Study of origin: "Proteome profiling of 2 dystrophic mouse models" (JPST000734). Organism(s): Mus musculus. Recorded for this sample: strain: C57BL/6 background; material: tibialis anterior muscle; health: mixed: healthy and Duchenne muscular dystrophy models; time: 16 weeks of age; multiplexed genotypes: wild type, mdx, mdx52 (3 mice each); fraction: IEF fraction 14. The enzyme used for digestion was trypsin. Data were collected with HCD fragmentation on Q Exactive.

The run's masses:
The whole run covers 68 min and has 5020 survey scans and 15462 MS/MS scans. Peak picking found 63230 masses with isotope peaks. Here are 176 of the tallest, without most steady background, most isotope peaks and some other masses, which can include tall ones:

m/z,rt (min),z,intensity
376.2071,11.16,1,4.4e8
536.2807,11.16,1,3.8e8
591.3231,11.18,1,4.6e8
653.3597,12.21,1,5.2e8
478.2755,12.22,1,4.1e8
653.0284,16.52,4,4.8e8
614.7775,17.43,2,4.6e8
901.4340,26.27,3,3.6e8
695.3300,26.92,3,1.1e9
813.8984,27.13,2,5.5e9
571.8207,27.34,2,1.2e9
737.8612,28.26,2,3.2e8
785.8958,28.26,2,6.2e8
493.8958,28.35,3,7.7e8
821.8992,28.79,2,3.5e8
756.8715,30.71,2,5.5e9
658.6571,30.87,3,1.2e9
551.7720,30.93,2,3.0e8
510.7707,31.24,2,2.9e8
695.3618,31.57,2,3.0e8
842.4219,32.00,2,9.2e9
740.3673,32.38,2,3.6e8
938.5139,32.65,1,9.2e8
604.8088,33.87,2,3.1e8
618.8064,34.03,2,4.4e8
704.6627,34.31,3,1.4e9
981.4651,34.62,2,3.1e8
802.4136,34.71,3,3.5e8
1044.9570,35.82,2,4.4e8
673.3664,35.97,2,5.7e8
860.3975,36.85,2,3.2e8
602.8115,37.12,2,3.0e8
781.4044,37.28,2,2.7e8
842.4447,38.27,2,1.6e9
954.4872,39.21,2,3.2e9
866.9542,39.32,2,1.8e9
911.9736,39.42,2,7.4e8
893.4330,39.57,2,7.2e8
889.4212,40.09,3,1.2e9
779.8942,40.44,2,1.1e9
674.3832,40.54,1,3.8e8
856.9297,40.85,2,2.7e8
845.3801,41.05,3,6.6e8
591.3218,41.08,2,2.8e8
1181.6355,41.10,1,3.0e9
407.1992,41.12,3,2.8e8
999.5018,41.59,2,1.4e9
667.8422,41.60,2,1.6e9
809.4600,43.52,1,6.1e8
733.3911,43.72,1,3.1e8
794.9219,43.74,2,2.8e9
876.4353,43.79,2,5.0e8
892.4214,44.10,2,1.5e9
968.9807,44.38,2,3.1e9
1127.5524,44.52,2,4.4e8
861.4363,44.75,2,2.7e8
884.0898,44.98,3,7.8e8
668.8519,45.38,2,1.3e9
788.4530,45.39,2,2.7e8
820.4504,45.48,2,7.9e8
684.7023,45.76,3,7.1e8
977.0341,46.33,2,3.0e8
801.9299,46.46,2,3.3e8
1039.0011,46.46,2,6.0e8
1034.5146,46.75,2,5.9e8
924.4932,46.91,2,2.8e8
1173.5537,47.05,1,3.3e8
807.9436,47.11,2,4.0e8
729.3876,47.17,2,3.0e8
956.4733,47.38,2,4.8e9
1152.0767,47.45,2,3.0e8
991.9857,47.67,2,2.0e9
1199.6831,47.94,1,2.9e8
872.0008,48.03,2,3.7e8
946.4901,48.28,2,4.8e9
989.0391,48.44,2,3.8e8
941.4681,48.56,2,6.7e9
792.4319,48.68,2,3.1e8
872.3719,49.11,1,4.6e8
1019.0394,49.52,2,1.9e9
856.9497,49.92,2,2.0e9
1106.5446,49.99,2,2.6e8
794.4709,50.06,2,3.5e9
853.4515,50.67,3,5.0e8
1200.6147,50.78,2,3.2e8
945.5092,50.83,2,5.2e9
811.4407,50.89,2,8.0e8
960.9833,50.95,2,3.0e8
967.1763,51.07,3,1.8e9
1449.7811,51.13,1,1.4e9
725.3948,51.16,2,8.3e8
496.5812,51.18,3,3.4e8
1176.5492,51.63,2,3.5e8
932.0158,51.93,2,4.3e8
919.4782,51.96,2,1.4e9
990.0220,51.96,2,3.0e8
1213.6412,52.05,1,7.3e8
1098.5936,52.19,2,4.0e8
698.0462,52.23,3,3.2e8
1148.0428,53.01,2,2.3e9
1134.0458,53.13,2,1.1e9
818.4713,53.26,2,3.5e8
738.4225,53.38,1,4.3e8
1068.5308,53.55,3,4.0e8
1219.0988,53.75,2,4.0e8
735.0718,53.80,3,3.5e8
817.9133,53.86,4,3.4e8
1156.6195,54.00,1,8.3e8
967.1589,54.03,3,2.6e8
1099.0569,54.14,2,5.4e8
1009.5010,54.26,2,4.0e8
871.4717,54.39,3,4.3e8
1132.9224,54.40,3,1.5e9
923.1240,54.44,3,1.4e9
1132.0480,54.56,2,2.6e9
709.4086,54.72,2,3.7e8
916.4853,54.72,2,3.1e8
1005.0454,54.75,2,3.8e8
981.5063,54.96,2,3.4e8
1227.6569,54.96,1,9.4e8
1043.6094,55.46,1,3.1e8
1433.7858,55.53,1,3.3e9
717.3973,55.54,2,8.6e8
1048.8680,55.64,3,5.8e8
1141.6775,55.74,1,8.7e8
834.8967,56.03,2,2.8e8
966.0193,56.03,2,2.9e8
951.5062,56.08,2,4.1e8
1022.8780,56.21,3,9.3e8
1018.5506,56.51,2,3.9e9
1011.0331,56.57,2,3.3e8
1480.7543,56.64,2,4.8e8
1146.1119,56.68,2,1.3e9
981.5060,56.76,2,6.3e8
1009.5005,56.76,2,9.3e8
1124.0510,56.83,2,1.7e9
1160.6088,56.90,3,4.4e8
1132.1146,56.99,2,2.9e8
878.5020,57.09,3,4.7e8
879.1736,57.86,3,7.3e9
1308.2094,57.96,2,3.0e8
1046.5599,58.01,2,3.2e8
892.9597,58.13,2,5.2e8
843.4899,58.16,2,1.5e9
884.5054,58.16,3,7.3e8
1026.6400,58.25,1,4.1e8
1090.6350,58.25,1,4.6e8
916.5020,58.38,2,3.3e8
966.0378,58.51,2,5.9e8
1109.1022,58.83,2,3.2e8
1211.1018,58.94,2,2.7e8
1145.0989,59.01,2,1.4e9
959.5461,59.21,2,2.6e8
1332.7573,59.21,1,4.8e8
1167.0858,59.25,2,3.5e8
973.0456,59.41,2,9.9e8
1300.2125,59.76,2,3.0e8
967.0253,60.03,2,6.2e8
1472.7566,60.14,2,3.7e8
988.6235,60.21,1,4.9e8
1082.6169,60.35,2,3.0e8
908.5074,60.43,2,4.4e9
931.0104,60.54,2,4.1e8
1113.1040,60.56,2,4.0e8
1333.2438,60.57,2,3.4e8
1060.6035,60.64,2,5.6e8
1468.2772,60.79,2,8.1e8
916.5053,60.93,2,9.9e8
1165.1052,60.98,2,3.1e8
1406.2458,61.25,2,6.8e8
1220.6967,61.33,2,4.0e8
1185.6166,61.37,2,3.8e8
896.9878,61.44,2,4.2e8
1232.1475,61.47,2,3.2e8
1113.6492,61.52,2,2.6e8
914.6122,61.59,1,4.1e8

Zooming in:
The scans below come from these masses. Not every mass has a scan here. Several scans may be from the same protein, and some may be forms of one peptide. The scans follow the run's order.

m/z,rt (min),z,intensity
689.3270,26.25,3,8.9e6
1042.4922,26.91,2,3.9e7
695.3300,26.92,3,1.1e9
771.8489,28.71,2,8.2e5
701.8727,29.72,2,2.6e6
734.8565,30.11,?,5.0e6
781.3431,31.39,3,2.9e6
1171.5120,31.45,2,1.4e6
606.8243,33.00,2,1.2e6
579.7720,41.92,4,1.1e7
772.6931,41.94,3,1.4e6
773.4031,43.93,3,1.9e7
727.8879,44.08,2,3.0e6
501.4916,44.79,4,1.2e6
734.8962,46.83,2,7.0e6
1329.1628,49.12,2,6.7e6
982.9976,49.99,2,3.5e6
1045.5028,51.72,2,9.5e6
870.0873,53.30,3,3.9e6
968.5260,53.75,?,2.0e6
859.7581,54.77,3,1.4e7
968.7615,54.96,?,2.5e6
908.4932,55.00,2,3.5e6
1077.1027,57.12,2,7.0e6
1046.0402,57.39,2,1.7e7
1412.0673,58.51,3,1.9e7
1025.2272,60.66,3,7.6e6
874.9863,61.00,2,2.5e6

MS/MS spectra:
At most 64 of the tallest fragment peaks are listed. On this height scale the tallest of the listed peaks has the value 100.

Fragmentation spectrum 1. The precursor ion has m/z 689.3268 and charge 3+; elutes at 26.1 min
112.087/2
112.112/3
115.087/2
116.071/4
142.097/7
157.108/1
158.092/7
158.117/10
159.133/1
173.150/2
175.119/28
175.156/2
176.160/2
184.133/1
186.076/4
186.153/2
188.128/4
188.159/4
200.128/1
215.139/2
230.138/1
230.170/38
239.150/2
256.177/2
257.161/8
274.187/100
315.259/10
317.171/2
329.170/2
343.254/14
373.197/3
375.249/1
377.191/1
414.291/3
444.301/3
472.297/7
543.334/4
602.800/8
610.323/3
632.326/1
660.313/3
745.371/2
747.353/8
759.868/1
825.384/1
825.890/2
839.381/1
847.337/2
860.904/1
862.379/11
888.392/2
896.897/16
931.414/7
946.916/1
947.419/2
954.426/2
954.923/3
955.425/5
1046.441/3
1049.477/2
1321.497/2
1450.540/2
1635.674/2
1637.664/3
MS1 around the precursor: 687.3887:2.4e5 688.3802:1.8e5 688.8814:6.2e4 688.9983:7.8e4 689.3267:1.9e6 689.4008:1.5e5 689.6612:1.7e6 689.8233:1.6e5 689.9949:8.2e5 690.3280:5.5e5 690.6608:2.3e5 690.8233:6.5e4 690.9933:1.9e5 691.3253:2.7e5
Ranking:
* (tmt)-IEC(cam)DDK(tmt)GD(-h2o)GSC(cam)DVR	50%
* (tmt)-IEC(cam)DDK(tmt)GDGSC(cam)D(-h2o)VR	20%
* (tmt)-IEC(cam)DDK(tmt)GDGS(-h2o)C(cam)DVR	15%
* another sequence or form	15%
Positional isomers that this scan does not fully resolve.
Source protein: Filamin-C (Flnc, Q8VHX6) (or a close relative)
Peak labels (best match): {"Imm-R-NH3": 112.087, "y1-H2O": 157.108, "y1-NH3": 158.092, "y1": 175.119, "whole tag": 230.170, "y2-H2O": 256.177, "y2-NH3": 257.161, "y2": 274.187, "a1": 315.259, "b1": 343.254, "a2": 444.301, "b2": 472.297, "y9++": 602.800, "b6++": 610.323, "b3": 632.326, "y10++": 660.313, "b4": 747.353, "b11++": 839.381, "y8": 847.337, "b5": 862.379, "b12-NH3++": 888.392, "b12++": 896.897}

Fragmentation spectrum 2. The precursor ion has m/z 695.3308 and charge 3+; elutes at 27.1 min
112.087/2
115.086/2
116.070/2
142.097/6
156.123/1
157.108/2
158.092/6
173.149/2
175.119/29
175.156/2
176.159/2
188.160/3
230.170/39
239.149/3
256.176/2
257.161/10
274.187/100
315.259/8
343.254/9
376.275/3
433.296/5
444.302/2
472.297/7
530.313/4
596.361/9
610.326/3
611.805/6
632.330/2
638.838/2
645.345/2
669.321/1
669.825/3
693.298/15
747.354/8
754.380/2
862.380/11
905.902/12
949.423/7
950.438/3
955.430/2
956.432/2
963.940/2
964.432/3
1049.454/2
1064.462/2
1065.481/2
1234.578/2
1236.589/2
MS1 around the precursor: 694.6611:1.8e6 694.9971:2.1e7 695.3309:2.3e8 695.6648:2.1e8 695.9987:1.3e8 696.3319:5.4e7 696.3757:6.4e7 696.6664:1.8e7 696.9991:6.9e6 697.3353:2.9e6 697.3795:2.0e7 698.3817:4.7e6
Ranking:
* (tmt)-IEC(cam)DDK(tmt)GDGSC(cam)DVR	99%
Source protein: Filamin-C (Flnc, Q8VHX6) (or a close relative)
Peak labels: {"Imm-R-NH3": 112.087, "y1-H2O": 157.108, "y1-NH3": 158.092, "y1": 175.119, "whole tag": 230.170, "y2-H2O": 256.176, "y2-NH3": 257.161, "y2": 274.187, "a1": 315.259, "b1": 343.254, "a2": 444.302, "b2": 472.297, "int(DK(tmt)G)": 530.313, "b6++": 610.326, "y9++": 611.805, "b3": 632.330, "b7++": 638.838, "y10++": 669.321, "y6": 693.298, "b4": 747.354, "b5": 862.380, "b12++": 905.902, "b13++": 955.430}

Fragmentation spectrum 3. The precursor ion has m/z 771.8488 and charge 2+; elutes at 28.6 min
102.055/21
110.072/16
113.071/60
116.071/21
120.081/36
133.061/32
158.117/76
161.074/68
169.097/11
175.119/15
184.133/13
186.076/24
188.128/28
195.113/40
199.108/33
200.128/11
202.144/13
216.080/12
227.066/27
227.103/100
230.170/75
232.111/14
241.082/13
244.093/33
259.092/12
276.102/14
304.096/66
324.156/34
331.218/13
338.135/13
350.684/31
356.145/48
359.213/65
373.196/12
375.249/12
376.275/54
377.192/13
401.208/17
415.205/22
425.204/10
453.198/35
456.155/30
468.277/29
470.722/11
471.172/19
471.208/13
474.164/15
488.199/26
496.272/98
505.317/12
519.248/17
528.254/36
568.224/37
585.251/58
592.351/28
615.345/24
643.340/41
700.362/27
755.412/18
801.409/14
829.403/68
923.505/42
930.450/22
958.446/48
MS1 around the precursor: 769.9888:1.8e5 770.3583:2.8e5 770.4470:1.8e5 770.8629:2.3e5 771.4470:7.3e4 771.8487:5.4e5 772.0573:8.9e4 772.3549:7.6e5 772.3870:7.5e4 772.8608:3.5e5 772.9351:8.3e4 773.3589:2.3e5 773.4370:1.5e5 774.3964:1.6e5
Ranking:
* (tmt)-EHFGEEPPEEN	99%
Source protein: Ryanodine receptor 1 (Ryr1, E9PZQ0)
Peak labels: {"Imm-E": 102.055, "Imm-H": 110.072, "Imm-F": 120.081, "y1": 133.061, "whole tag": 230.170, "y2-H2O": 244.093, "int(EPP)": 324.156, "a1": 331.218, "int(EEP-H2O)": 338.135, "int(EEP)": 356.145, "b1": 359.213, "b5++": 415.205, "int(EEPP)": 453.198, "a2": 468.277, "b6-H2O++": 470.722, "y4-NH3": 471.172, "y4": 488.199, "b2": 496.272, "b7-H2O++": 519.248, "b7++": 528.254, "y5-NH3": 568.224, "y5": 585.251, "a3": 615.345, "b3": 643.340, "b4": 700.362, "a5": 801.409, "b5": 829.403, "a6": 930.450, "b6": 958.446}

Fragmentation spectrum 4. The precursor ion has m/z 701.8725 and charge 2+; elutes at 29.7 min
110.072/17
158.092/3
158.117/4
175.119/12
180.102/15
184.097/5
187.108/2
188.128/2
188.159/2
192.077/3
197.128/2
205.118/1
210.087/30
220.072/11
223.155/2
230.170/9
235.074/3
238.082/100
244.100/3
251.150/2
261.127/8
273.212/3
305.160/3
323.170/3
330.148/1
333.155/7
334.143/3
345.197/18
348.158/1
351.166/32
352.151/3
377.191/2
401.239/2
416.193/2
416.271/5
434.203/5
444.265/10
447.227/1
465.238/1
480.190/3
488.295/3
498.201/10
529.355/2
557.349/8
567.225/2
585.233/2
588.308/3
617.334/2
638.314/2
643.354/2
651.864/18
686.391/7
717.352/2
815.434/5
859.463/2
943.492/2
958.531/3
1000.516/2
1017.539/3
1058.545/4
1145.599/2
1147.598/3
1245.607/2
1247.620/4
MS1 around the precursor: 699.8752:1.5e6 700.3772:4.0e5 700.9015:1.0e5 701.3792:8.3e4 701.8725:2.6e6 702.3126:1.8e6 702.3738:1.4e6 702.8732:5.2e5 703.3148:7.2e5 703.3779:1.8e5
Ranking:
* (tmt)-DVIEEQGK(succ)R	90%
Source protein: Ryanodine receptor 1 (Ryr1, E9PZQ0)
Peak labels: {"y1-NH3": 158.092, "y1": 175.119, "whole tag": 230.170, "b1": 345.197, "a2": 416.271, "b2": 444.265, "a3": 529.355, "b3": 557.349, "y4": 588.308, "b4": 686.391, "y5": 717.352, "b5": 815.434, "b6": 943.492, "b7": 1000.516, "y8": 1058.545}

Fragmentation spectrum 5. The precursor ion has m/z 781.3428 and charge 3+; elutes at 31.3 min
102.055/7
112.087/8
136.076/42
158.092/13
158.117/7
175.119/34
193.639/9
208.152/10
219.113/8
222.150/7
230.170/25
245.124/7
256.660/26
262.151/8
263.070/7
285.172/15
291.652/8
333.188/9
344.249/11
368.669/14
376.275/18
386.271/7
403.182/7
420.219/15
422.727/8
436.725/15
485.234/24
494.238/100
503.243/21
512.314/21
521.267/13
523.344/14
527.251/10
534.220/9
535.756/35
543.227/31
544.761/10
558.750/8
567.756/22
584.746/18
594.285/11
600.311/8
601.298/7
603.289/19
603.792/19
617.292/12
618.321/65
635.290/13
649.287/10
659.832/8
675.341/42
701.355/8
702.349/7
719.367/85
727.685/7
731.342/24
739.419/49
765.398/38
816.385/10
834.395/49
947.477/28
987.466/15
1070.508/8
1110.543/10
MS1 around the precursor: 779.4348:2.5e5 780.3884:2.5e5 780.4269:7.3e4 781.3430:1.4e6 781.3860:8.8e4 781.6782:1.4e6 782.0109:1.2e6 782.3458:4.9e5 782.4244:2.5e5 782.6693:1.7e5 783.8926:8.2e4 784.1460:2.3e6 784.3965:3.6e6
Ranking:
* (tmt)-RGS(ph)GSSEDM(ox)YLDTPTSASR	98%
Source protein: Protein phosphatase 1 regulatory subunit 3A (Ppp1r3a, Q99MR9)
Peak labels: {"Imm-E": 102.055, "Imm-R-NH3": 112.087, "Imm-Y": 136.076, "y1-NH3": 158.092, "y1": 175.119, "b1++": 193.639, "b2++": 222.150, "whole tag": 230.170, "y2-NH3": 245.124, "b3-H3PO4++": 256.660, "y2": 262.151, "int(DM(ox))": 263.070, "b4-H3PO4++": 285.172, "y3": 333.188, "b5-H2O++": 368.669, "b1": 386.271, "y4": 420.219, "b7-H3PO4++": 436.725, "b8-H3PO4++": 494.238, "b3-H3PO4": 512.314, "y5": 521.267, "b8-H2O++": 534.220, "b8++": 543.227, "b9-H3PO4++": 567.756, "y6-H2O": 600.311, "y6-NH3": 601.298, "y6": 618.321, "b10-H3PO4++": 649.287, "y7-H2O": 701.355, "y7": 719.367, "y8-H2O": 816.385, "y8": 834.395, "y9": 947.477, "b8-H3PO4": 987.466, "y10": 1110.543}

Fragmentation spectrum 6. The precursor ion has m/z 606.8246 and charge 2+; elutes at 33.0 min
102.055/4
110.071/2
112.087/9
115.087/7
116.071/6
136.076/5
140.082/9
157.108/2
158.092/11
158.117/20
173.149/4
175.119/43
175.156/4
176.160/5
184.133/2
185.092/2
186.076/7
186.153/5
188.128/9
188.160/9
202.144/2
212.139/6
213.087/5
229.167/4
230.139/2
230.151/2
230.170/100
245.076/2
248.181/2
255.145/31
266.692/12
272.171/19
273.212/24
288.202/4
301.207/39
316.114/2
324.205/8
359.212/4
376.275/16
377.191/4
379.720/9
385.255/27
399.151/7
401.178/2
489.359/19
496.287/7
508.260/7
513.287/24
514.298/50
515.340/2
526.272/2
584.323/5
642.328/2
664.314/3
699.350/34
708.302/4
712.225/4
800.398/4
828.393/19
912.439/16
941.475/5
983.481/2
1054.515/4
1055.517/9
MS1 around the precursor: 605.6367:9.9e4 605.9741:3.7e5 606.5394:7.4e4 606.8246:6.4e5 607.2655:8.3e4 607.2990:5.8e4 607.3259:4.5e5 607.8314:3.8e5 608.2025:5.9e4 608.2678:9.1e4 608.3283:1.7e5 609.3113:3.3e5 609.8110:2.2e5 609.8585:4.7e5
Ranking:
* (tmt)-APDADELPR	99%
Source protein: Aconitate hydratase, mitochondrial (Aco2, Q99KI0)
Peak labels: {"Imm-E": 102.055, "Imm-R-NH3": 112.087, "y1-H2O": 157.108, "y1-NH3": 158.092, "y1": 175.119, "int(PD-CO)": 185.092, "int(PD)": 213.087, "whole tag": 230.170, "int(DE)": 245.076, "y2-NH3": 255.145, "y2": 272.171, "a1": 273.212, "b1": 301.207, "int(ADE)": 316.114, "y3": 385.255, "int(PDAD)": 399.151, "y4-H2O": 496.287, "b3": 513.287, "y4": 514.298, "b4": 584.323, "b5": 699.350, "a6": 800.398, "b6": 828.393, "y8": 912.439, "b7": 941.475}

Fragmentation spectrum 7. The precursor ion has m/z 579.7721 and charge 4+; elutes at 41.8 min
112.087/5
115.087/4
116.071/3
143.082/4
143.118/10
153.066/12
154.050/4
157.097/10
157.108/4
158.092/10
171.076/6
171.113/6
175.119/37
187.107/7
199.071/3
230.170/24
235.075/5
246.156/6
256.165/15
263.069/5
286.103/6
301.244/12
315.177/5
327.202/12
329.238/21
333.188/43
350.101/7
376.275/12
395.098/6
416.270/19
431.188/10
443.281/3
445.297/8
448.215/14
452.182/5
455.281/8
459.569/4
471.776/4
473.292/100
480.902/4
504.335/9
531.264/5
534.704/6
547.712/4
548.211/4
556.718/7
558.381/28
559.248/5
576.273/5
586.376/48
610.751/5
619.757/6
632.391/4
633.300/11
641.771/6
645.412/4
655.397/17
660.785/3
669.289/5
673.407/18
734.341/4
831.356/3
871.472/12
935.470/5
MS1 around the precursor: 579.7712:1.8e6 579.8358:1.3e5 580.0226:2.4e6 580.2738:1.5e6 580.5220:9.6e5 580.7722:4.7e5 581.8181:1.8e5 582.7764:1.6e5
Ranking:
* (tmt)-VSGISM(ox)DVAVPENTGQDSAR plus a calcium ion in place of two protons (+37.947 Da), site not determined	90%
Source protein: a variant or close relative of Basement membrane-specific heparan sulfate proteoglycan core protein (Hspg2, Q05793)
Peak labels: {"Imm-R-NH3": 112.087, "int(GI-CO)": 143.118, "y1-H2O": 157.108, "y1-NH3": 158.092, "int(GI)": 171.113, "y1": 175.119, "whole tag": 230.170, "int(SM(ox))": 235.075, "y2": 246.156, "int(M(ox)D)": 263.069, "a1": 301.244, "y3-H2O": 315.177, "b1": 329.238, "y3": 333.188, "int(SM(ox)D)": 350.101, "b2": 416.270, "y4-NH3": 431.188, "a3": 445.297, "y4": 448.215, "b3-H2O": 455.281, "b3": 473.292, "y10-H2O++": 547.712, "y10-H2O++ iso1": 548.211, "y10++": 556.718, "a4": 558.381, "y5-NH3": 559.248, "y5": 576.273, "b4": 586.376, "y6": 633.300, "y12++": 641.771, "a5": 645.412, "b5-H2O": 655.397, "b5": 673.407, "y7": 734.341, "y8-NH3": 831.356, "b7-CH4SO": 871.472, "b7": 935.470}

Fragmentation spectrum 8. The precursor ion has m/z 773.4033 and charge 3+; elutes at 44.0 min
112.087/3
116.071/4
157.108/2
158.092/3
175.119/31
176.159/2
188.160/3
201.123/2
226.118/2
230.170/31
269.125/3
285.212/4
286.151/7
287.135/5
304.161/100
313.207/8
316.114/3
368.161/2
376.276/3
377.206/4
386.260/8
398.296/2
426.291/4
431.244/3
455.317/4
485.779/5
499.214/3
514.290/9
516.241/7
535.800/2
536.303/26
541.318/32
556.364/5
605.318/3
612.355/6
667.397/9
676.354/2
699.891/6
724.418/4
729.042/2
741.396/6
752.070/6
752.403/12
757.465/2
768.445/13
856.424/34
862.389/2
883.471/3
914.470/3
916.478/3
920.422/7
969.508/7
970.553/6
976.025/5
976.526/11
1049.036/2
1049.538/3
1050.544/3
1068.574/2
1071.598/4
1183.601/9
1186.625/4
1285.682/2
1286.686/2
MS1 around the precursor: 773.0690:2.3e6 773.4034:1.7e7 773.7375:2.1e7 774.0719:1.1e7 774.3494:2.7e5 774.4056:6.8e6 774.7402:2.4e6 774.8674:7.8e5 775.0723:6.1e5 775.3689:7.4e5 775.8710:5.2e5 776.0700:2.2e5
Ranking:
* (tmt)-M(ox)LDAEDIVN(deam)TPK(tmt)PDER	99%
Source protein: Alpha-actinin-2 (Actn2, Q9JI91)
Peak labels: {"Imm-R-NH3": 112.087, "y1-H2O": 157.108, "y1-NH3": 158.092, "y1": 175.119, "whole tag": 230.170, "y2-H2O": 286.151, "y2-NH3": 287.135, "y2": 304.161, "int(DAE)": 316.114, "b1": 377.206, "b2-CH4SO": 426.291, "int(PK(tmt))": 455.317, "y6++": 485.779, "y4-NH3": 499.214, "y4": 516.241, "y7++": 536.303, "b3-CH4SO": 541.318, "int(TPK(tmt))": 556.364, "b3": 605.318, "b4-CH4SO": 612.355, "int(PK(tmt)PD)": 667.397, "b4": 676.354, "y10++": 699.891, "b5-CH4SO": 741.396, "precursor-CH4SO+++": 752.070, "precursor-CH4SO+++ iso1": 752.403, "b6-CH4SO": 856.424, "b6": 920.422, "b7-CH4SO": 969.508, "y6": 970.553, "b8-CH4SO": 1068.574, "y7": 1071.598, "b9-CH4SO": 1183.601, "y8": 1186.625, "y9": 1285.682, "y9 iso1": 1286.686}

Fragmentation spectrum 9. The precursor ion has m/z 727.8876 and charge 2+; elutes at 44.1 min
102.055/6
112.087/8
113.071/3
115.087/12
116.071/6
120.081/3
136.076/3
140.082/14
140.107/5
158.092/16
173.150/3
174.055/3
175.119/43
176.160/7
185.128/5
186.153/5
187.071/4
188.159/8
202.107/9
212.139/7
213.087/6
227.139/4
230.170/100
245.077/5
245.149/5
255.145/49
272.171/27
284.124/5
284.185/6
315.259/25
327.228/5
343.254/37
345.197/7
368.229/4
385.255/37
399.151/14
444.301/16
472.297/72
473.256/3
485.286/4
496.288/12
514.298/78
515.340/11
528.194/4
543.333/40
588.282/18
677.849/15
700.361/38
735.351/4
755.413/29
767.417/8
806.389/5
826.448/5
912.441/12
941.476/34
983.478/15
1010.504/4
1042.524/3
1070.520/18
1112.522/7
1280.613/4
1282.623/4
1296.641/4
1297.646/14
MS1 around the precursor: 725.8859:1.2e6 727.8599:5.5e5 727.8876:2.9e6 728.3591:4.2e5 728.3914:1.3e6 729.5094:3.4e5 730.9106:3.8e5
Against scan 6, this peptide measures about 242.13 Da heavier. Recurring here: that scan's y1, y2, y3, y4 and y8. Moved by the same mass: that scan's b1 to 543.333 (b3 here), b3 to 755.413 (b5 here), b4 to 826.448 (b6 here), b5 to 941.476 (b7 here), b6 to 1070.520 (b8 here).
Ranking:
* (tmt)-LEAPDADELPR	99%
Source protein: Aconitate hydratase, mitochondrial (Aco2, Q99KI0)
Peak labels: {"Imm-E": 102.055, "Imm-R-NH3": 112.087, "y1-NH3": 158.092, "y1": 175.119, "int(DA)": 187.071, "int(PD)": 213.087, "whole tag": 230.170, "int(DE)": 245.077, "y2-NH3": 255.145, "y2": 272.171, "int(APD)": 284.124, "a1": 315.259, "b1": 343.254, "y3-NH3": 368.229, "y3": 385.255, "int(PDAD)": 399.151, "a2": 444.301, "b2": 472.297, "y4-H2O": 496.288, "y4": 514.298, "a3": 515.340, "int(PDADE)": 528.194, "b3": 543.333, "y6": 700.361, "b5": 755.413, "b6": 826.448, "y8": 912.441, "b7": 941.476, "y9": 983.478, "a8": 1042.524, "b8": 1070.520, "y10": 1112.522}

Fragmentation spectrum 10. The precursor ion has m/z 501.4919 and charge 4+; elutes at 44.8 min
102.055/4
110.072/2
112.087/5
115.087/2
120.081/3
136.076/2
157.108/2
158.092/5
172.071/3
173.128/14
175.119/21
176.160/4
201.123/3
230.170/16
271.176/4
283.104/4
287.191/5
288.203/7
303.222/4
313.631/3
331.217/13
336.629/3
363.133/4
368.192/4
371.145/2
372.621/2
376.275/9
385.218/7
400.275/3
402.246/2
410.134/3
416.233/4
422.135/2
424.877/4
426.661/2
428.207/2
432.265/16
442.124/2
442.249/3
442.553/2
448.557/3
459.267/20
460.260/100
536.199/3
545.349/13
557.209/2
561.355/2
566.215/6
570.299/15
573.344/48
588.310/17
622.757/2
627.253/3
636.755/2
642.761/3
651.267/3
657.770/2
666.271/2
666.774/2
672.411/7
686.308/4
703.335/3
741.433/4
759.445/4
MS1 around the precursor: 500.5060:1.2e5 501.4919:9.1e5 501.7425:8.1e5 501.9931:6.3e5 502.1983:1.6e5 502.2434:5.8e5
Ranking:
* (tmt)-TELVSISSSEDEGNLR, carrying a calcium ion in place of two protons (+37.947 Da) at an undetermined site	90%
Source protein: Microtubule-actin cross-linking factor 1, isoforms 1/2/3/4 (Macf1, Q9QXZ0)
Peak labels: {"Imm-E": 102.055, "Imm-R-NH3": 112.087, "y1-H2O": 157.108, "y1-NH3": 158.092, "int(GN)": 172.071, "int(SI-CO)": 173.128, "y1": 175.119, "int(SI)": 201.123, "whole tag": 230.170, "y2-NH3": 271.176, "y2": 288.203, "a1": 303.222, "b1": 331.217, "y3-NH3": 385.218, "y3": 402.246, "y7-H2O++": 426.661, "a2": 432.265, "b2-H2O": 442.249, "y4": 459.267, "b2": 460.260, "a3": 545.349, "y10-H2O++": 557.209, "y10++": 566.215, "y5-H2O": 570.299, "b3": 573.344, "y5": 588.310, "y11++": 622.757, "y12++": 666.271, "y12++ iso1": 666.774, "b4": 672.411, "y6-NH3": 686.308, "y6": 703.335, "b5-H2O": 741.433, "b5": 759.445}

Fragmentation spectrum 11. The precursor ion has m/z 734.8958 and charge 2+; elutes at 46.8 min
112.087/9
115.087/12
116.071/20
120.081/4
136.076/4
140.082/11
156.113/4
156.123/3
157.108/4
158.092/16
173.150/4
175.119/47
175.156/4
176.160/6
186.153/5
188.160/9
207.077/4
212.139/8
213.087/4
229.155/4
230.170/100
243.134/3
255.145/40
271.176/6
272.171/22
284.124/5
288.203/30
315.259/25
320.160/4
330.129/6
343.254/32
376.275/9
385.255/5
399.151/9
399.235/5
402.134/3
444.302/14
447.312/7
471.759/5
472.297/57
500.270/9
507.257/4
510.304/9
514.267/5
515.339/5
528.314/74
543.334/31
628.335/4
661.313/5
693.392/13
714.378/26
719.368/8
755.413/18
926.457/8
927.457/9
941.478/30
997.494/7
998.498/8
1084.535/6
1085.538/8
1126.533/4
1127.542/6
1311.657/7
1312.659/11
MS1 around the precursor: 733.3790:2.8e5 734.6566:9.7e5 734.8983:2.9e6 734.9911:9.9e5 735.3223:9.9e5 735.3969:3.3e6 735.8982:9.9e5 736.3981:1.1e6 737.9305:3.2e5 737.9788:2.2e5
Against scan 9, this peptide measures about 14.02 Da heavier. Recurring here: scan 9's b1, b2, b3, b5, b7, y1, y2 and y3. Shifted by that mass: scan 9's b8 to 1084.535, y4 to 528.314, y6 to 714.378, y8 to 926.457, y9 to 997.494.
Ranking:
* (tmt)-LEAPDADE(me)LPR	90%
Source protein: Aconitate hydratase, mitochondrial (Aco2, Q99KI0)
Peak labels: {"Imm-R-NH3": 112.087, "y1-H2O": 157.108, "y1-NH3": 158.092, "y1": 175.119, "int(PD)": 213.087, "whole tag": 230.170, "y2-NH3": 255.145, "y2": 272.171, "int(APD)": 284.124, "a1": 315.259, "int(ADE(me))": 330.129, "b1": 343.254, "y3": 385.255, "int(PDAD)": 399.151, "a2": 444.302, "b2": 472.297, "y4-H2O": 510.304, "a3": 515.339, "y4": 528.314, "b3": 543.334, "y6": 714.378, "b5": 755.413, "y8": 926.457, "y8 iso1": 927.457, "b7": 941.478, "y9": 997.494, "y9 iso1": 998.498, "b8": 1084.535, "b8 iso1": 1085.538, "y10": 1126.533}

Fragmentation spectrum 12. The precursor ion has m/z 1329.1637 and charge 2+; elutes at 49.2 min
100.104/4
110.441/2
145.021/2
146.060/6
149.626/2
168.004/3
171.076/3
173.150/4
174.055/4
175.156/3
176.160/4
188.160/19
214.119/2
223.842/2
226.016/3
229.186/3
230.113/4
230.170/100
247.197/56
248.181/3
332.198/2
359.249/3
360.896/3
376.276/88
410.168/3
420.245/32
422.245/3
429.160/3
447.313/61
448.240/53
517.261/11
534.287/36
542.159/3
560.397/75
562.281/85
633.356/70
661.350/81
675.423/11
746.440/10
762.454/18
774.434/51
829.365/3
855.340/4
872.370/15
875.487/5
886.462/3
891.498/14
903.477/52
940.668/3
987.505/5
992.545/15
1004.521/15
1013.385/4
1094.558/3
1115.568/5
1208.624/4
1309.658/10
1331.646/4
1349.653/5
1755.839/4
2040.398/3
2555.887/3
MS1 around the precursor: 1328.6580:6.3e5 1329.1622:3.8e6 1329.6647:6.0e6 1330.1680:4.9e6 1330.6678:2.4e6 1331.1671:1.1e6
Ranking:
* (tmt)-W(diox)NVLETQSETSETESDIAK(tmt)	90%
Source protein: Protein phosphatase 1 regulatory subunit 3A (Ppp1r3a, Q99MR9)
Peak labels: {"int(NV)": 214.119, "int(TQ)": 230.113, "whole tag": 230.170, "y1-NH3": 359.249, "y1": 376.276, "a1": 420.245, "y2": 447.313, "b1": 448.240, "a2": 534.287, "y3": 560.397, "b2": 562.281, "a3": 633.356, "b3": 661.350, "y4": 675.423, "a4": 746.440, "y5": 762.454, "b4": 774.434, "a5": 875.487, "y6": 891.498, "b5": 903.477, "b6-NH3": 987.505, "y7": 992.545, "b6": 1004.521, "y9": 1208.624, "y10": 1309.658}

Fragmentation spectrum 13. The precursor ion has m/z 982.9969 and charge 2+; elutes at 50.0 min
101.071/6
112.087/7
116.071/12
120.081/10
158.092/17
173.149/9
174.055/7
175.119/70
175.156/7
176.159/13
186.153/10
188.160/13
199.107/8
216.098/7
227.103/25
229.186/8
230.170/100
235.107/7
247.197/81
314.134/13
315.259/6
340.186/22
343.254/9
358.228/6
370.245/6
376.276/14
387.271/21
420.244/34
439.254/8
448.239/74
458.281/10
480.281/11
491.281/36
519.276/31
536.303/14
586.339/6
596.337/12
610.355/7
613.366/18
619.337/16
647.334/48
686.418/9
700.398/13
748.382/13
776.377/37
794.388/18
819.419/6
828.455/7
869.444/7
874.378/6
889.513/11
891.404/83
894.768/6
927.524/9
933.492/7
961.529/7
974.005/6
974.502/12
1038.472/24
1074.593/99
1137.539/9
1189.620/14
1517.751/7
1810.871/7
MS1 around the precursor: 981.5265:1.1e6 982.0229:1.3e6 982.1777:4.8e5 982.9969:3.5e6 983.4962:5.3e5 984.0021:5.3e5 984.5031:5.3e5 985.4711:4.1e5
Ranking:
* (tmt)-W(diox)AQEDFVQSPELVR	90%
Source protein: Ryanodine receptor 1 (Ryr1, E9PZQ0)
Peak labels: {"Imm-Q": 101.071, "Imm-R-NH3": 112.087, "Imm-F": 120.081, "y1-NH3": 158.092, "y1": 175.119, "int(PE-CO)": 199.107, "int(QS)": 216.098, "int(PE)": 227.103, "whole tag": 230.170, "int(SPE)": 314.134, "int(PEL)": 340.186, "y3-NH3": 370.245, "y3": 387.271, "a1": 420.244, "int(PELV)": 439.254, "b1": 448.239, "a2": 491.281, "b2": 519.276, "y5-NH3": 596.337, "y5": 613.366, "a3": 619.337, "b3": 647.334, "y6": 700.398, "a4": 748.382, "b4": 776.377, "y7": 828.455, "b5-NH3": 874.378, "b5": 891.404, "y8": 927.524, "b6": 1038.472, "y9": 1074.593, "b7": 1137.539, "y10": 1189.620, "y13": 1517.751}

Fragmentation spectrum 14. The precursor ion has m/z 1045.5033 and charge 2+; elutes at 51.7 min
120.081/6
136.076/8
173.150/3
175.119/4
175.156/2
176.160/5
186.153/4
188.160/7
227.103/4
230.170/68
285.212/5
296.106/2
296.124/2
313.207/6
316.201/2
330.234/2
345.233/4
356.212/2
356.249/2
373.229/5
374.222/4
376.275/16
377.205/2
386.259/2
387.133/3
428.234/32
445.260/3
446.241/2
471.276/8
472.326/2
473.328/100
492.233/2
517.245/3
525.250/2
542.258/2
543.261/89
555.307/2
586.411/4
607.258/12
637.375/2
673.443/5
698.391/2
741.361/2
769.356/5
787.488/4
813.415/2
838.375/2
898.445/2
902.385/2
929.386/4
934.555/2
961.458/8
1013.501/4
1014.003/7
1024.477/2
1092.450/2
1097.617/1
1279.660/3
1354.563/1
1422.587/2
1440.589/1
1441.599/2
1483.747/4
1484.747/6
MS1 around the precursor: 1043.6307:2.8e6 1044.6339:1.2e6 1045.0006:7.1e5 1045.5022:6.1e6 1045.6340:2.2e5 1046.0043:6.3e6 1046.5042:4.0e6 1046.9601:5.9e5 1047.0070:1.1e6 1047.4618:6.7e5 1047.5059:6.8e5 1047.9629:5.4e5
Ranking:
* (tmt)-M(ox)DDPEC(cam)YFNSLPK(tmt)	99%
Source protein: Kynurenine--oxoglutarate transaminase 3 (Kyat3, Q71RI9)
Peak labels: {"Imm-F": 120.081, "Imm-Y": 136.076, "whole tag": 230.170, "y1": 376.275, "b1": 377.205, "int(PEC(cam))": 387.133, "b2-CH4SO": 428.234, "y2": 473.328, "b2": 492.233, "b3-CH4SO": 543.261, "y3": 586.411, "b3": 607.258, "y4": 673.443, "b5-CH4SO": 769.356, "y5": 787.488, "b6-CH4SO": 929.386, "y6": 934.555, "precursor-CH4SO++": 1013.501, "precursor-CH4SO++ iso1": 1014.003, "b7-CH4SO": 1092.450, "y7": 1097.617, "b10-CH4SO": 1440.589, "b10-CH4SO iso1": 1441.599, "y10": 1483.747, "y10 iso1": 1484.747}

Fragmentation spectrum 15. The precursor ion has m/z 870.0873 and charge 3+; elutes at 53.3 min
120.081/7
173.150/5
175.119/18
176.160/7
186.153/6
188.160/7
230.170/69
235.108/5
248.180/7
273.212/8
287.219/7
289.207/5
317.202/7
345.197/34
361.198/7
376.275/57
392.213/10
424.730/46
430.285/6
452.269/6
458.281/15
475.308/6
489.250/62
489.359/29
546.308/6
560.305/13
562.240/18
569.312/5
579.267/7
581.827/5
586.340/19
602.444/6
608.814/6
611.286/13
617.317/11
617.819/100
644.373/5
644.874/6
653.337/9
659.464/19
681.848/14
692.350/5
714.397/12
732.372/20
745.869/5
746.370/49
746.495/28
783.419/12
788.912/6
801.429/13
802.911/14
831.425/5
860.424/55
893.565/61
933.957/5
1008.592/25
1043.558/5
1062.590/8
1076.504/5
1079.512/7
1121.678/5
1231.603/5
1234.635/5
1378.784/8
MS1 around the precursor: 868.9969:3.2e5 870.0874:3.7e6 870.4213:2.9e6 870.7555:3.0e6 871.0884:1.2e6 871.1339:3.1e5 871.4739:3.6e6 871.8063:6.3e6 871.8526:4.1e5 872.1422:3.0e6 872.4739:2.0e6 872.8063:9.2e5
Ranking:
* (tmt)-DLQQSIEAASDEEDLRW(diox)WR	80%
* (tmt)-DLQQSIEAASDEEDLRWW(diox)R	5%
Positional isomers that this scan does not fully resolve.
Source protein: Protein kinase C and casein kinase II substrate protein 3 (Pacsin3, Q99JB8)
Peak labels (best match): {"y1": 175.119, "whole tag": 230.170, "a1": 317.202, "b1": 345.197, "y2": 361.198, "y5++": 424.730, "a2": 430.285, "b2": 458.281, "y3-NH3": 562.240, "b3-NH3": 569.312, "y3": 579.267, "b3": 586.340, "y8++": 611.286, "b4": 714.397, "b5-H2O": 783.419, "b5": 801.429, "y5-NH3": 831.425, "b7": 1043.558}

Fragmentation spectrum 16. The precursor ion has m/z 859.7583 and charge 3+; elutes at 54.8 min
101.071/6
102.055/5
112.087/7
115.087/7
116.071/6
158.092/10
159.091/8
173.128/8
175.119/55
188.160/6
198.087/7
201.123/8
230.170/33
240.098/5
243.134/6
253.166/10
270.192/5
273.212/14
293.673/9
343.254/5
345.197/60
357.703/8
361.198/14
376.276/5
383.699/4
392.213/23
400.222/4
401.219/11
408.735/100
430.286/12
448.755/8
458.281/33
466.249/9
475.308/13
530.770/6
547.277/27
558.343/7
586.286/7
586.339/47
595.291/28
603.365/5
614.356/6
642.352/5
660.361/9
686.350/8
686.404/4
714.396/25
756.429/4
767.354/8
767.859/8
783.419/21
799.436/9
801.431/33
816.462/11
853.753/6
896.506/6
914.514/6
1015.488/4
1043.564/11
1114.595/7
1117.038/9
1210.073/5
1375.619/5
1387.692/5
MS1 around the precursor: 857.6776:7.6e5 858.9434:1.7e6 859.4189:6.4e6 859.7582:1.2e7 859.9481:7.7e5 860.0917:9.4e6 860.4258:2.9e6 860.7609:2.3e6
Ranking:
* (tmt)-DLQQSIEAASDEEDLRWWR at M+1	99%
Source protein: Protein kinase C and casein kinase II substrate protein 3 (Pacsin3, Q99JB8)
Peak labels: {"Imm-Q": 101.071, "Imm-E": 102.055, "Imm-R-NH3": 112.087, "y1-NH3": 158.092, "Imm-W": 159.091, "int(SI-CO)": 173.128, "y1": 175.119, "int(SI)": 201.123, "whole tag": 230.170, "int(IE)": 243.134, "int(LR)": 270.192, "b1": 345.197, "y2": 361.198, "y5-NH3++": 400.222, "y5++": 408.735, "a2": 430.286, "b2": 458.281, "y6++": 466.249, "y7++": 530.770, "y3": 547.277, "a3": 558.343, "y8-H2O++": 586.286, "b3": 586.339, "y8++": 595.291, "int(LRWW)": 642.352, "y4-NH3": 686.350, "a4": 686.404, "b4": 714.396, "y12++": 767.354, "y12++ iso1": 767.859, "b5-H2O": 783.419, "y5-NH3": 799.436, "b5": 801.431, "y5": 816.462, "precursor-NH3+++": 853.753, "b6-H2O": 896.506, "b6": 914.514, "b16++": 1015.488, "b7": 1043.564, "b8": 1114.595, "b11": 1387.692}

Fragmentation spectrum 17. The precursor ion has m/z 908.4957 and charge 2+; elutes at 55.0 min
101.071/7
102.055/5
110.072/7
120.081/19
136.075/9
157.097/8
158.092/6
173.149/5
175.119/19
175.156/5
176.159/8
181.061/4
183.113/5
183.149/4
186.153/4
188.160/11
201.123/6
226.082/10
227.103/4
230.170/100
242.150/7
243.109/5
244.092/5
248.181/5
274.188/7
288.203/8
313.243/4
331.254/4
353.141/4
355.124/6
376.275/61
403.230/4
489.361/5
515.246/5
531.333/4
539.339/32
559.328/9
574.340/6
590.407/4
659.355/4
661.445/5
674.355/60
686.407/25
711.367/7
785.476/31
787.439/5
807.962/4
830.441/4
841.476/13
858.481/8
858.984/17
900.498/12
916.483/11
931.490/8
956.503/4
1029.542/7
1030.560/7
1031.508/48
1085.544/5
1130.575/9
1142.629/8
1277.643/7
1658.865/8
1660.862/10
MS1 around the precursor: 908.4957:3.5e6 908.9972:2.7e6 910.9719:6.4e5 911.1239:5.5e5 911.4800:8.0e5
Ranking:
* (tmt)-TK(succ)DIEDVFYK(tmt)	90%
Source protein: Serine/arginine-rich splicing factor 1 (Srsf1, Q6PDM2)
Peak labels: {"Imm-E": 102.055, "Imm-F": 120.081, "Imm-Y": 136.075, "whole tag": 230.170, "y1": 376.275, "a2": 531.333, "y2": 539.339, "b2": 559.328, "b3": 674.355, "y3": 686.407, "y4": 785.476, "b4": 787.439, "y5": 900.498, "b5": 916.483, "y6": 1029.542, "b6": 1031.508, "b7": 1130.575, "y7": 1142.629, "b8": 1277.643}

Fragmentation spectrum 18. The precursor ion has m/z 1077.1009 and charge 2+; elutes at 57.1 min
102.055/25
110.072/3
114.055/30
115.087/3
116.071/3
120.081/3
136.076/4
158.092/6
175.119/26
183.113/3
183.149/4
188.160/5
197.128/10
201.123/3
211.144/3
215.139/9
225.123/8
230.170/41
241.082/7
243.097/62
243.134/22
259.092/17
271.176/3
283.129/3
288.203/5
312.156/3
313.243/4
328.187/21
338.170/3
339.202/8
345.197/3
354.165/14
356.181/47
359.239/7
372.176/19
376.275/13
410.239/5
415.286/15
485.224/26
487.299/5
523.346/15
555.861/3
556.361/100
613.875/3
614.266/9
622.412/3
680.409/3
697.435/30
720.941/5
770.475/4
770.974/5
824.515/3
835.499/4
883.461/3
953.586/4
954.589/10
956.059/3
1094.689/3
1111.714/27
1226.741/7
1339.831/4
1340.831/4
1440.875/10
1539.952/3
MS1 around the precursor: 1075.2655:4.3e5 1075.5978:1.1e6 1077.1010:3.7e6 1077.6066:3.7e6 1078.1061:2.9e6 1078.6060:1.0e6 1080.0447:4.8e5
Ranking:
* (ac)-AELEEVTLDGK(tmt)PLQALR	99%
Source protein: Apoptotic chromatin condensation inducer in the nucleus (Acin1, Q9JIX8)
Peak labels: {"Imm-E": 102.055, "b1": 114.055, "y1-NH3": 158.092, "y1": 175.119, "int(VT-H2O)": 183.113, "int(PL-CO)": 183.149, "int(TL-H2O)": 197.128, "int(VT)": 201.123, "int(PL)": 211.144, "int(TL)": 215.139, "int(EL-H2O)": 225.123, "whole tag": 230.170, "int(EE-H2O)": 241.082, "b2": 243.097, "int(EL)": 243.134, "int(EE)": 259.092, "y2-NH3": 271.176, "y2": 288.203, "a3": 328.187, "b3-H2O": 338.170, "int(PLQ)": 339.202, "int(ELE-H2O)": 354.165, "b3": 356.181, "y3": 359.239, "int(ELE)": 372.176, "int(PLQA)": 410.239, "int(GK(tmt))": 415.286, "b4": 485.224, "y4": 487.299, "y8++": 556.361, "y9++": 613.875, "b5": 614.266, "y6-NH3": 680.409, "y6": 697.435, "y11++": 720.941, "y12++": 770.475, "y12++ iso1": 770.974, "y15++": 956.059, "y8-NH3": 1094.689, "y8": 1111.714, "y9": 1226.741, "y10": 1339.831, "y10 iso1": 1340.831, "y11": 1440.875, "y12": 1539.952}

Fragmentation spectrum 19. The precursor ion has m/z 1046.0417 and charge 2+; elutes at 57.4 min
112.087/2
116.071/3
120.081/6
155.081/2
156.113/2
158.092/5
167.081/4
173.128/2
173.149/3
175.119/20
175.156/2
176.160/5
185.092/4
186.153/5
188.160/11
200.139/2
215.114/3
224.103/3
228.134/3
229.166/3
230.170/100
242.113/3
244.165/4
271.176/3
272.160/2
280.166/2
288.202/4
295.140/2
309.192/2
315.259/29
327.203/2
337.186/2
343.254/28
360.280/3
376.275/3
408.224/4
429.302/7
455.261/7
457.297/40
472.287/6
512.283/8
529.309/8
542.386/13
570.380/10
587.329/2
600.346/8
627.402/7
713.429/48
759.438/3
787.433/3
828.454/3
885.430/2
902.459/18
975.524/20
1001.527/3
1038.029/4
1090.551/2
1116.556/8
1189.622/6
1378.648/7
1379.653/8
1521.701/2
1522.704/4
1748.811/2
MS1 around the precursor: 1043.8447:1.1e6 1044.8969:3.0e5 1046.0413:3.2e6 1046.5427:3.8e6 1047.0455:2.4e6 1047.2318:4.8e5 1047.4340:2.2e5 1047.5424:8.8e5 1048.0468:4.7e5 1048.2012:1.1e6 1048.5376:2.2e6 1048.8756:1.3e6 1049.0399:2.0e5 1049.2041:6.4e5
Ranking:
* (tmt)-INLGC(cam)DVDFDIAGPSIR	99%
Source protein: Non-selective voltage-gated ion channel VDAC1 (Vdac1, Q60932)
Peak labels: {"Imm-R-NH3": 112.087, "Imm-F": 120.081, "int(GP)": 155.081, "y1-NH3": 158.092, "int(PS-H2O)": 167.081, "y1": 175.119, "int(PS)": 185.092, "int(NL-CO)": 200.139, "int(GPS-H2O)": 224.103, "int(NL)": 228.134, "whole tag": 230.170, "int(GPS)": 242.113, "y2-NH3": 271.176, "y2": 288.202, "a1": 315.259, "b1": 343.254, "a2": 429.302, "y4-NH3": 455.261, "b2": 457.297, "y4": 472.287, "y5-NH3": 512.283, "y5": 529.309, "a3": 542.386, "b3": 570.380, "y6": 600.346, "b4": 627.402, "y7": 713.429, "a5": 759.438, "b5": 787.433, "y8": 828.454, "b6-NH3": 885.430, "b6": 902.459, "y9": 975.524, "b7": 1001.527, "y10": 1090.551, "b8": 1116.556, "y11": 1189.622, "b10": 1378.648, "b10 iso1": 1379.653, "y14": 1521.701, "y14 iso1": 1522.704, "y16": 1748.811}

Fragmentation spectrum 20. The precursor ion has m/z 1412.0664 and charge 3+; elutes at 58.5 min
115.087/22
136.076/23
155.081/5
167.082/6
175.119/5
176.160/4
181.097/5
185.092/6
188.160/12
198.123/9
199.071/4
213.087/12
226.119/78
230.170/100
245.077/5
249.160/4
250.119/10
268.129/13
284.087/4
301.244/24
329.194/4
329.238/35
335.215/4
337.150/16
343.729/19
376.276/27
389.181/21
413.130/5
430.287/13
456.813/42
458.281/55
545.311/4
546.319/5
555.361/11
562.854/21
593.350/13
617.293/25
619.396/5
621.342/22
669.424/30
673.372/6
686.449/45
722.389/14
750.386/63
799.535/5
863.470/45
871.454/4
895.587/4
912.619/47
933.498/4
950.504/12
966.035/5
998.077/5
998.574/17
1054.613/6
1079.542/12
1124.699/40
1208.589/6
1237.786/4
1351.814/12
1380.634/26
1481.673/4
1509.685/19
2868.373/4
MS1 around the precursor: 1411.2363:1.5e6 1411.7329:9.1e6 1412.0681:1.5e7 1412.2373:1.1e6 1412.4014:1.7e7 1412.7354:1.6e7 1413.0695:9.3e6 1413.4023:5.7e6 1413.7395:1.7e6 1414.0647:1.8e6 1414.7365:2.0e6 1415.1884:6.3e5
Ranking:
* (tmt)-VEYELSEEGDEPQYLDLPSTATSVNIPDLLPGRK(tmt) at M+1	98%
Source protein: Fibronectin (Fn1, P11276)
Peak labels: {"Imm-Y": 136.076, "int(PG)": 155.081, "int(PS-H2O)": 167.082, "int(PS)": 185.092, "int(PQ-CO)": 198.123, "int(PD)": 213.087, "int(PQ)": 226.119, "whole tag": 230.170, "int(DE)": 245.077, "a1": 301.244, "b1": 329.238, "y4-NH3++": 335.215, "y4++": 343.729, "y1": 376.276, "int(PQY)": 389.181, "a2": 430.287, "y6++": 456.813, "b2": 458.281, "y8++": 562.854, "a3": 593.350, "int(PQYLD)": 617.293, "y9++": 619.396, "b3": 621.342, "y4-NH3": 669.424, "y4": 686.449, "a4": 722.389, "b4": 750.386, "y5": 799.535, "b5": 863.470, "y6-NH3": 895.587, "y6": 912.619, "b6": 950.504, "y17++": 998.077, "y17++ iso1": 998.574, "y18++": 1054.613, "b7": 1079.542, "y8": 1124.699, "b8": 1208.589, "y9": 1237.786, "y10": 1351.814, "b10": 1380.634, "b11": 1509.685}

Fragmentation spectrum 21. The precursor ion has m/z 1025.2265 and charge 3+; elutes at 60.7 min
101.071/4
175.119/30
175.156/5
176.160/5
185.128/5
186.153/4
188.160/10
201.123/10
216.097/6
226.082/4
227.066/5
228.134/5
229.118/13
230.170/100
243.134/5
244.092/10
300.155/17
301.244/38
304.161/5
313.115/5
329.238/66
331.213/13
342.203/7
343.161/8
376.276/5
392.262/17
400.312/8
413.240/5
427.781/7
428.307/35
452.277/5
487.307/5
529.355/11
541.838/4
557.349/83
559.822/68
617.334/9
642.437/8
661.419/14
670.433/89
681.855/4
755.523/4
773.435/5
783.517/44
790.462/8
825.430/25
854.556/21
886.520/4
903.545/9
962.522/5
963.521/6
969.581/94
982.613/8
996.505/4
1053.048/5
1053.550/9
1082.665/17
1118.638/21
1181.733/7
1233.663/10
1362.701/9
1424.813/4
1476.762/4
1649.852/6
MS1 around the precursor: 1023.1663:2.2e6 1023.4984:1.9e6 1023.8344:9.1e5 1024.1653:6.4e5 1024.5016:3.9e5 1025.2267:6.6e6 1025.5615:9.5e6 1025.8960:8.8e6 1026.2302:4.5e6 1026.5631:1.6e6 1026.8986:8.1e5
Ranking:
* (tmt)-VVELLADIVQN(deam)SSLEDSQIEK(tmt)ER	95%
* (tmt)-VVELLADIVQ(deam)NSSLEDSQIEK(tmt)ER	5%
Positional isomers that this scan does not fully resolve.
Source protein: Cytochrome b-c1 complex subunit 1, mitochondrial (Uqcrc1, Q9CZ13)
Peak labels (best match): {"Imm-Q": 101.071, "y1": 175.119, "int(LA)": 185.128, "int(SL)": 201.123, "int(SQ)": 216.097, "int(VQ)": 228.134, "int(VE)": 229.118, "whole tag": 230.170, "int(EL)": 243.134, "int(QN(deam))": 244.092, "int(LAD)": 300.155, "a1": 301.244, "y2": 304.161, "b1": 329.238, "y3++": 331.213, "int(VEL)": 342.203, "int(VQN(deam))": 343.161, "a2": 400.312, "int(LLAD)": 413.240, "b2": 428.307, "y5++": 452.277, "int(EK(tmt))": 487.307, "a3": 529.355, "b3": 557.349, "y7++": 559.822, "y8++": 617.334, "a4": 642.437, "y3": 661.419, "b4": 670.433, "y9++": 681.855, "a5": 755.523, "y4-NH3": 773.435, "b5": 783.517, "y4": 790.462, "y12++": 825.430, "b6": 854.556, "y5-NH3": 886.520, "y5": 903.545, "b7": 969.581, "y15++": 996.505, "y16++": 1053.048, "y16++ iso1": 1053.550, "b8": 1082.665, "y7": 1118.638, "b9": 1181.733, "y8": 1233.663, "y9": 1362.701, "b11": 1424.813, "y12": 1649.852}

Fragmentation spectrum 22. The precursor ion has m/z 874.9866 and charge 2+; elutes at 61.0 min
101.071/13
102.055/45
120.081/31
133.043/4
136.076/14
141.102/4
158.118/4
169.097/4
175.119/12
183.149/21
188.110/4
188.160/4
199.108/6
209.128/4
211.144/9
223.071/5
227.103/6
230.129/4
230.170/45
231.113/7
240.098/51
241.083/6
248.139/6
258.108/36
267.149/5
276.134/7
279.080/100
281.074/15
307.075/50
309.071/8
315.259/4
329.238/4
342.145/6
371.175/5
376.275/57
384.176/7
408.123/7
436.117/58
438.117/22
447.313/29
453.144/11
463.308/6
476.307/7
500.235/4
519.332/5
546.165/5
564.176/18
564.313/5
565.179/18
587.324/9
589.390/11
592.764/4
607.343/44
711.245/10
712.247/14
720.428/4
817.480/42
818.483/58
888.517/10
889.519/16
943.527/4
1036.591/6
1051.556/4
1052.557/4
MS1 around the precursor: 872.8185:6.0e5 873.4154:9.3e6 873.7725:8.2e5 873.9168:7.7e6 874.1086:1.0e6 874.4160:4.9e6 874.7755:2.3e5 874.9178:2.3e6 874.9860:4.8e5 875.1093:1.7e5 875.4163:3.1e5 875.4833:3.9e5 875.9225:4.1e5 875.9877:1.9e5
Ranking: not identified

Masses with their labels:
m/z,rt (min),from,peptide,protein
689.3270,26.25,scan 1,(tmt)-IEC(cam)DDK(tmt)GD(-h2o)GSC(cam)DVR (site uncertain),Flnc (or a close relative)
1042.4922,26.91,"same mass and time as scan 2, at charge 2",(tmt)-IEC(cam)DDK(tmt)GDGSC(cam)DVR,Flnc (or a close relative)
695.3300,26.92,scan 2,(tmt)-IEC(cam)DDK(tmt)GDGSC(cam)DVR,Flnc (or a close relative)
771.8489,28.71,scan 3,(tmt)-EHFGEEPPEEN,Ryr1
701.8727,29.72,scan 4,(tmt)-DVIEEQGK(succ)R,Ryr1
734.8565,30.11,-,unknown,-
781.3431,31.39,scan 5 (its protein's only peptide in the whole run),(tmt)-RGS(ph)GSSEDM(ox)YLDTPTSASR,Ppp1r3a (rests on one peptide)
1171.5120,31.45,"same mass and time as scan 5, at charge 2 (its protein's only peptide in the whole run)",(tmt)-RGS(ph)GSSEDM(ox)YLDTPTSASR,Ppp1r3a (rests on one peptide)
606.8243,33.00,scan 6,(tmt)-APDADELPR,Aco2
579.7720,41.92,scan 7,(tmt)-VSGISM(ox)DVAVPENTGQDSAR + a calcium ion in place of two protons (+37.947 Da) (site open),a variant or close relative of Hspg2
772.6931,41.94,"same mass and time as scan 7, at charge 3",(tmt)-VSGISM(ox)DVAVPENTGQDSAR with a calcium ion in place of two protons (+37.947 Da); the site is not settled,a variant or close relative of Hspg2
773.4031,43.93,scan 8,(tmt)-M(ox)LDAEDIVN(deam)TPK(tmt)PDER,Actn2
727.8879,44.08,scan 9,(tmt)-LEAPDADELPR,Aco2
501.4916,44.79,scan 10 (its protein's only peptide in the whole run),"(tmt)-TELVSISSSEDEGNLR plus a calcium ion in place of two protons (+37.947 Da), site not determined",Macf1 (rests on one peptide)
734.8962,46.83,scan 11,(tmt)-LEAPDADE(me)LPR,Aco2
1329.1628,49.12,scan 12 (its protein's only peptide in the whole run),(tmt)-W(diox)NVLETQSETSETESDIAK(tmt),Ppp1r3a (rests on one peptide)
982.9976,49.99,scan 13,(tmt)-W(diox)AQEDFVQSPELVR,Ryr1
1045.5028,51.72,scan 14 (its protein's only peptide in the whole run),(tmt)-M(ox)DDPEC(cam)YFNSLPK(tmt),Kyat3 (rests on one peptide)
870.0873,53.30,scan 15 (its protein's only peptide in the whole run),(tmt)-DLQQSIEAASDEEDLRW(diox)WR (site uncertain),Pacsin3 (rests on one peptide)
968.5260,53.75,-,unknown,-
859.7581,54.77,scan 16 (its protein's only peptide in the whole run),(tmt)-DLQQSIEAASDEEDLRWWR at M+1,Pacsin3 (rests on one peptide)
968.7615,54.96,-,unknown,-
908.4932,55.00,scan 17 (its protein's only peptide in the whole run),(tmt)-TK(succ)DIEDVFYK(tmt),Srsf1 (rests on one peptide)
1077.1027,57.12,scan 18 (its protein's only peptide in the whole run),(ac)-AELEEVTLDGK(tmt)PLQALR,Acin1 (rests on one peptide)
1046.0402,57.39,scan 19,(tmt)-INLGC(cam)DVDFDIAGPSIR,Vdac1
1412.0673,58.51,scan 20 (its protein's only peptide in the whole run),(tmt)-VEYELSEEGDEPQYLDLPSTATSVNIPDLLPGRK(tmt) at M+1,Fn1 (rests on one peptide)
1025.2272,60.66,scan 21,(tmt)-VVELLADIVQN(deam)SSLEDSQIEK(tmt)ER (site uncertain),Uqcrc1
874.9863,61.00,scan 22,unknown,-

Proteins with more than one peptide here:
- Scans 3, 4 and 13: 3 peptides of Ryanodine receptor 1 (Ryr1, E9PZQ0). These scans cover residues 2106-2119, 2405-2415 and 3944-3952 of its 5035 residues.
- Scans 5 and 12: 2 peptides of Protein phosphatase 1 regulatory subunit 3A (Ppp1r3a, Q99MR9). These scans cover residues 46-64 and 632-650 of its 1089 residues.
- Scans 6, 9 and 11: 2 peptides of Aconitate hydratase, mitochondrial (Aco2, Q99KI0). These scans cover residues 524-534 of its 780 residues.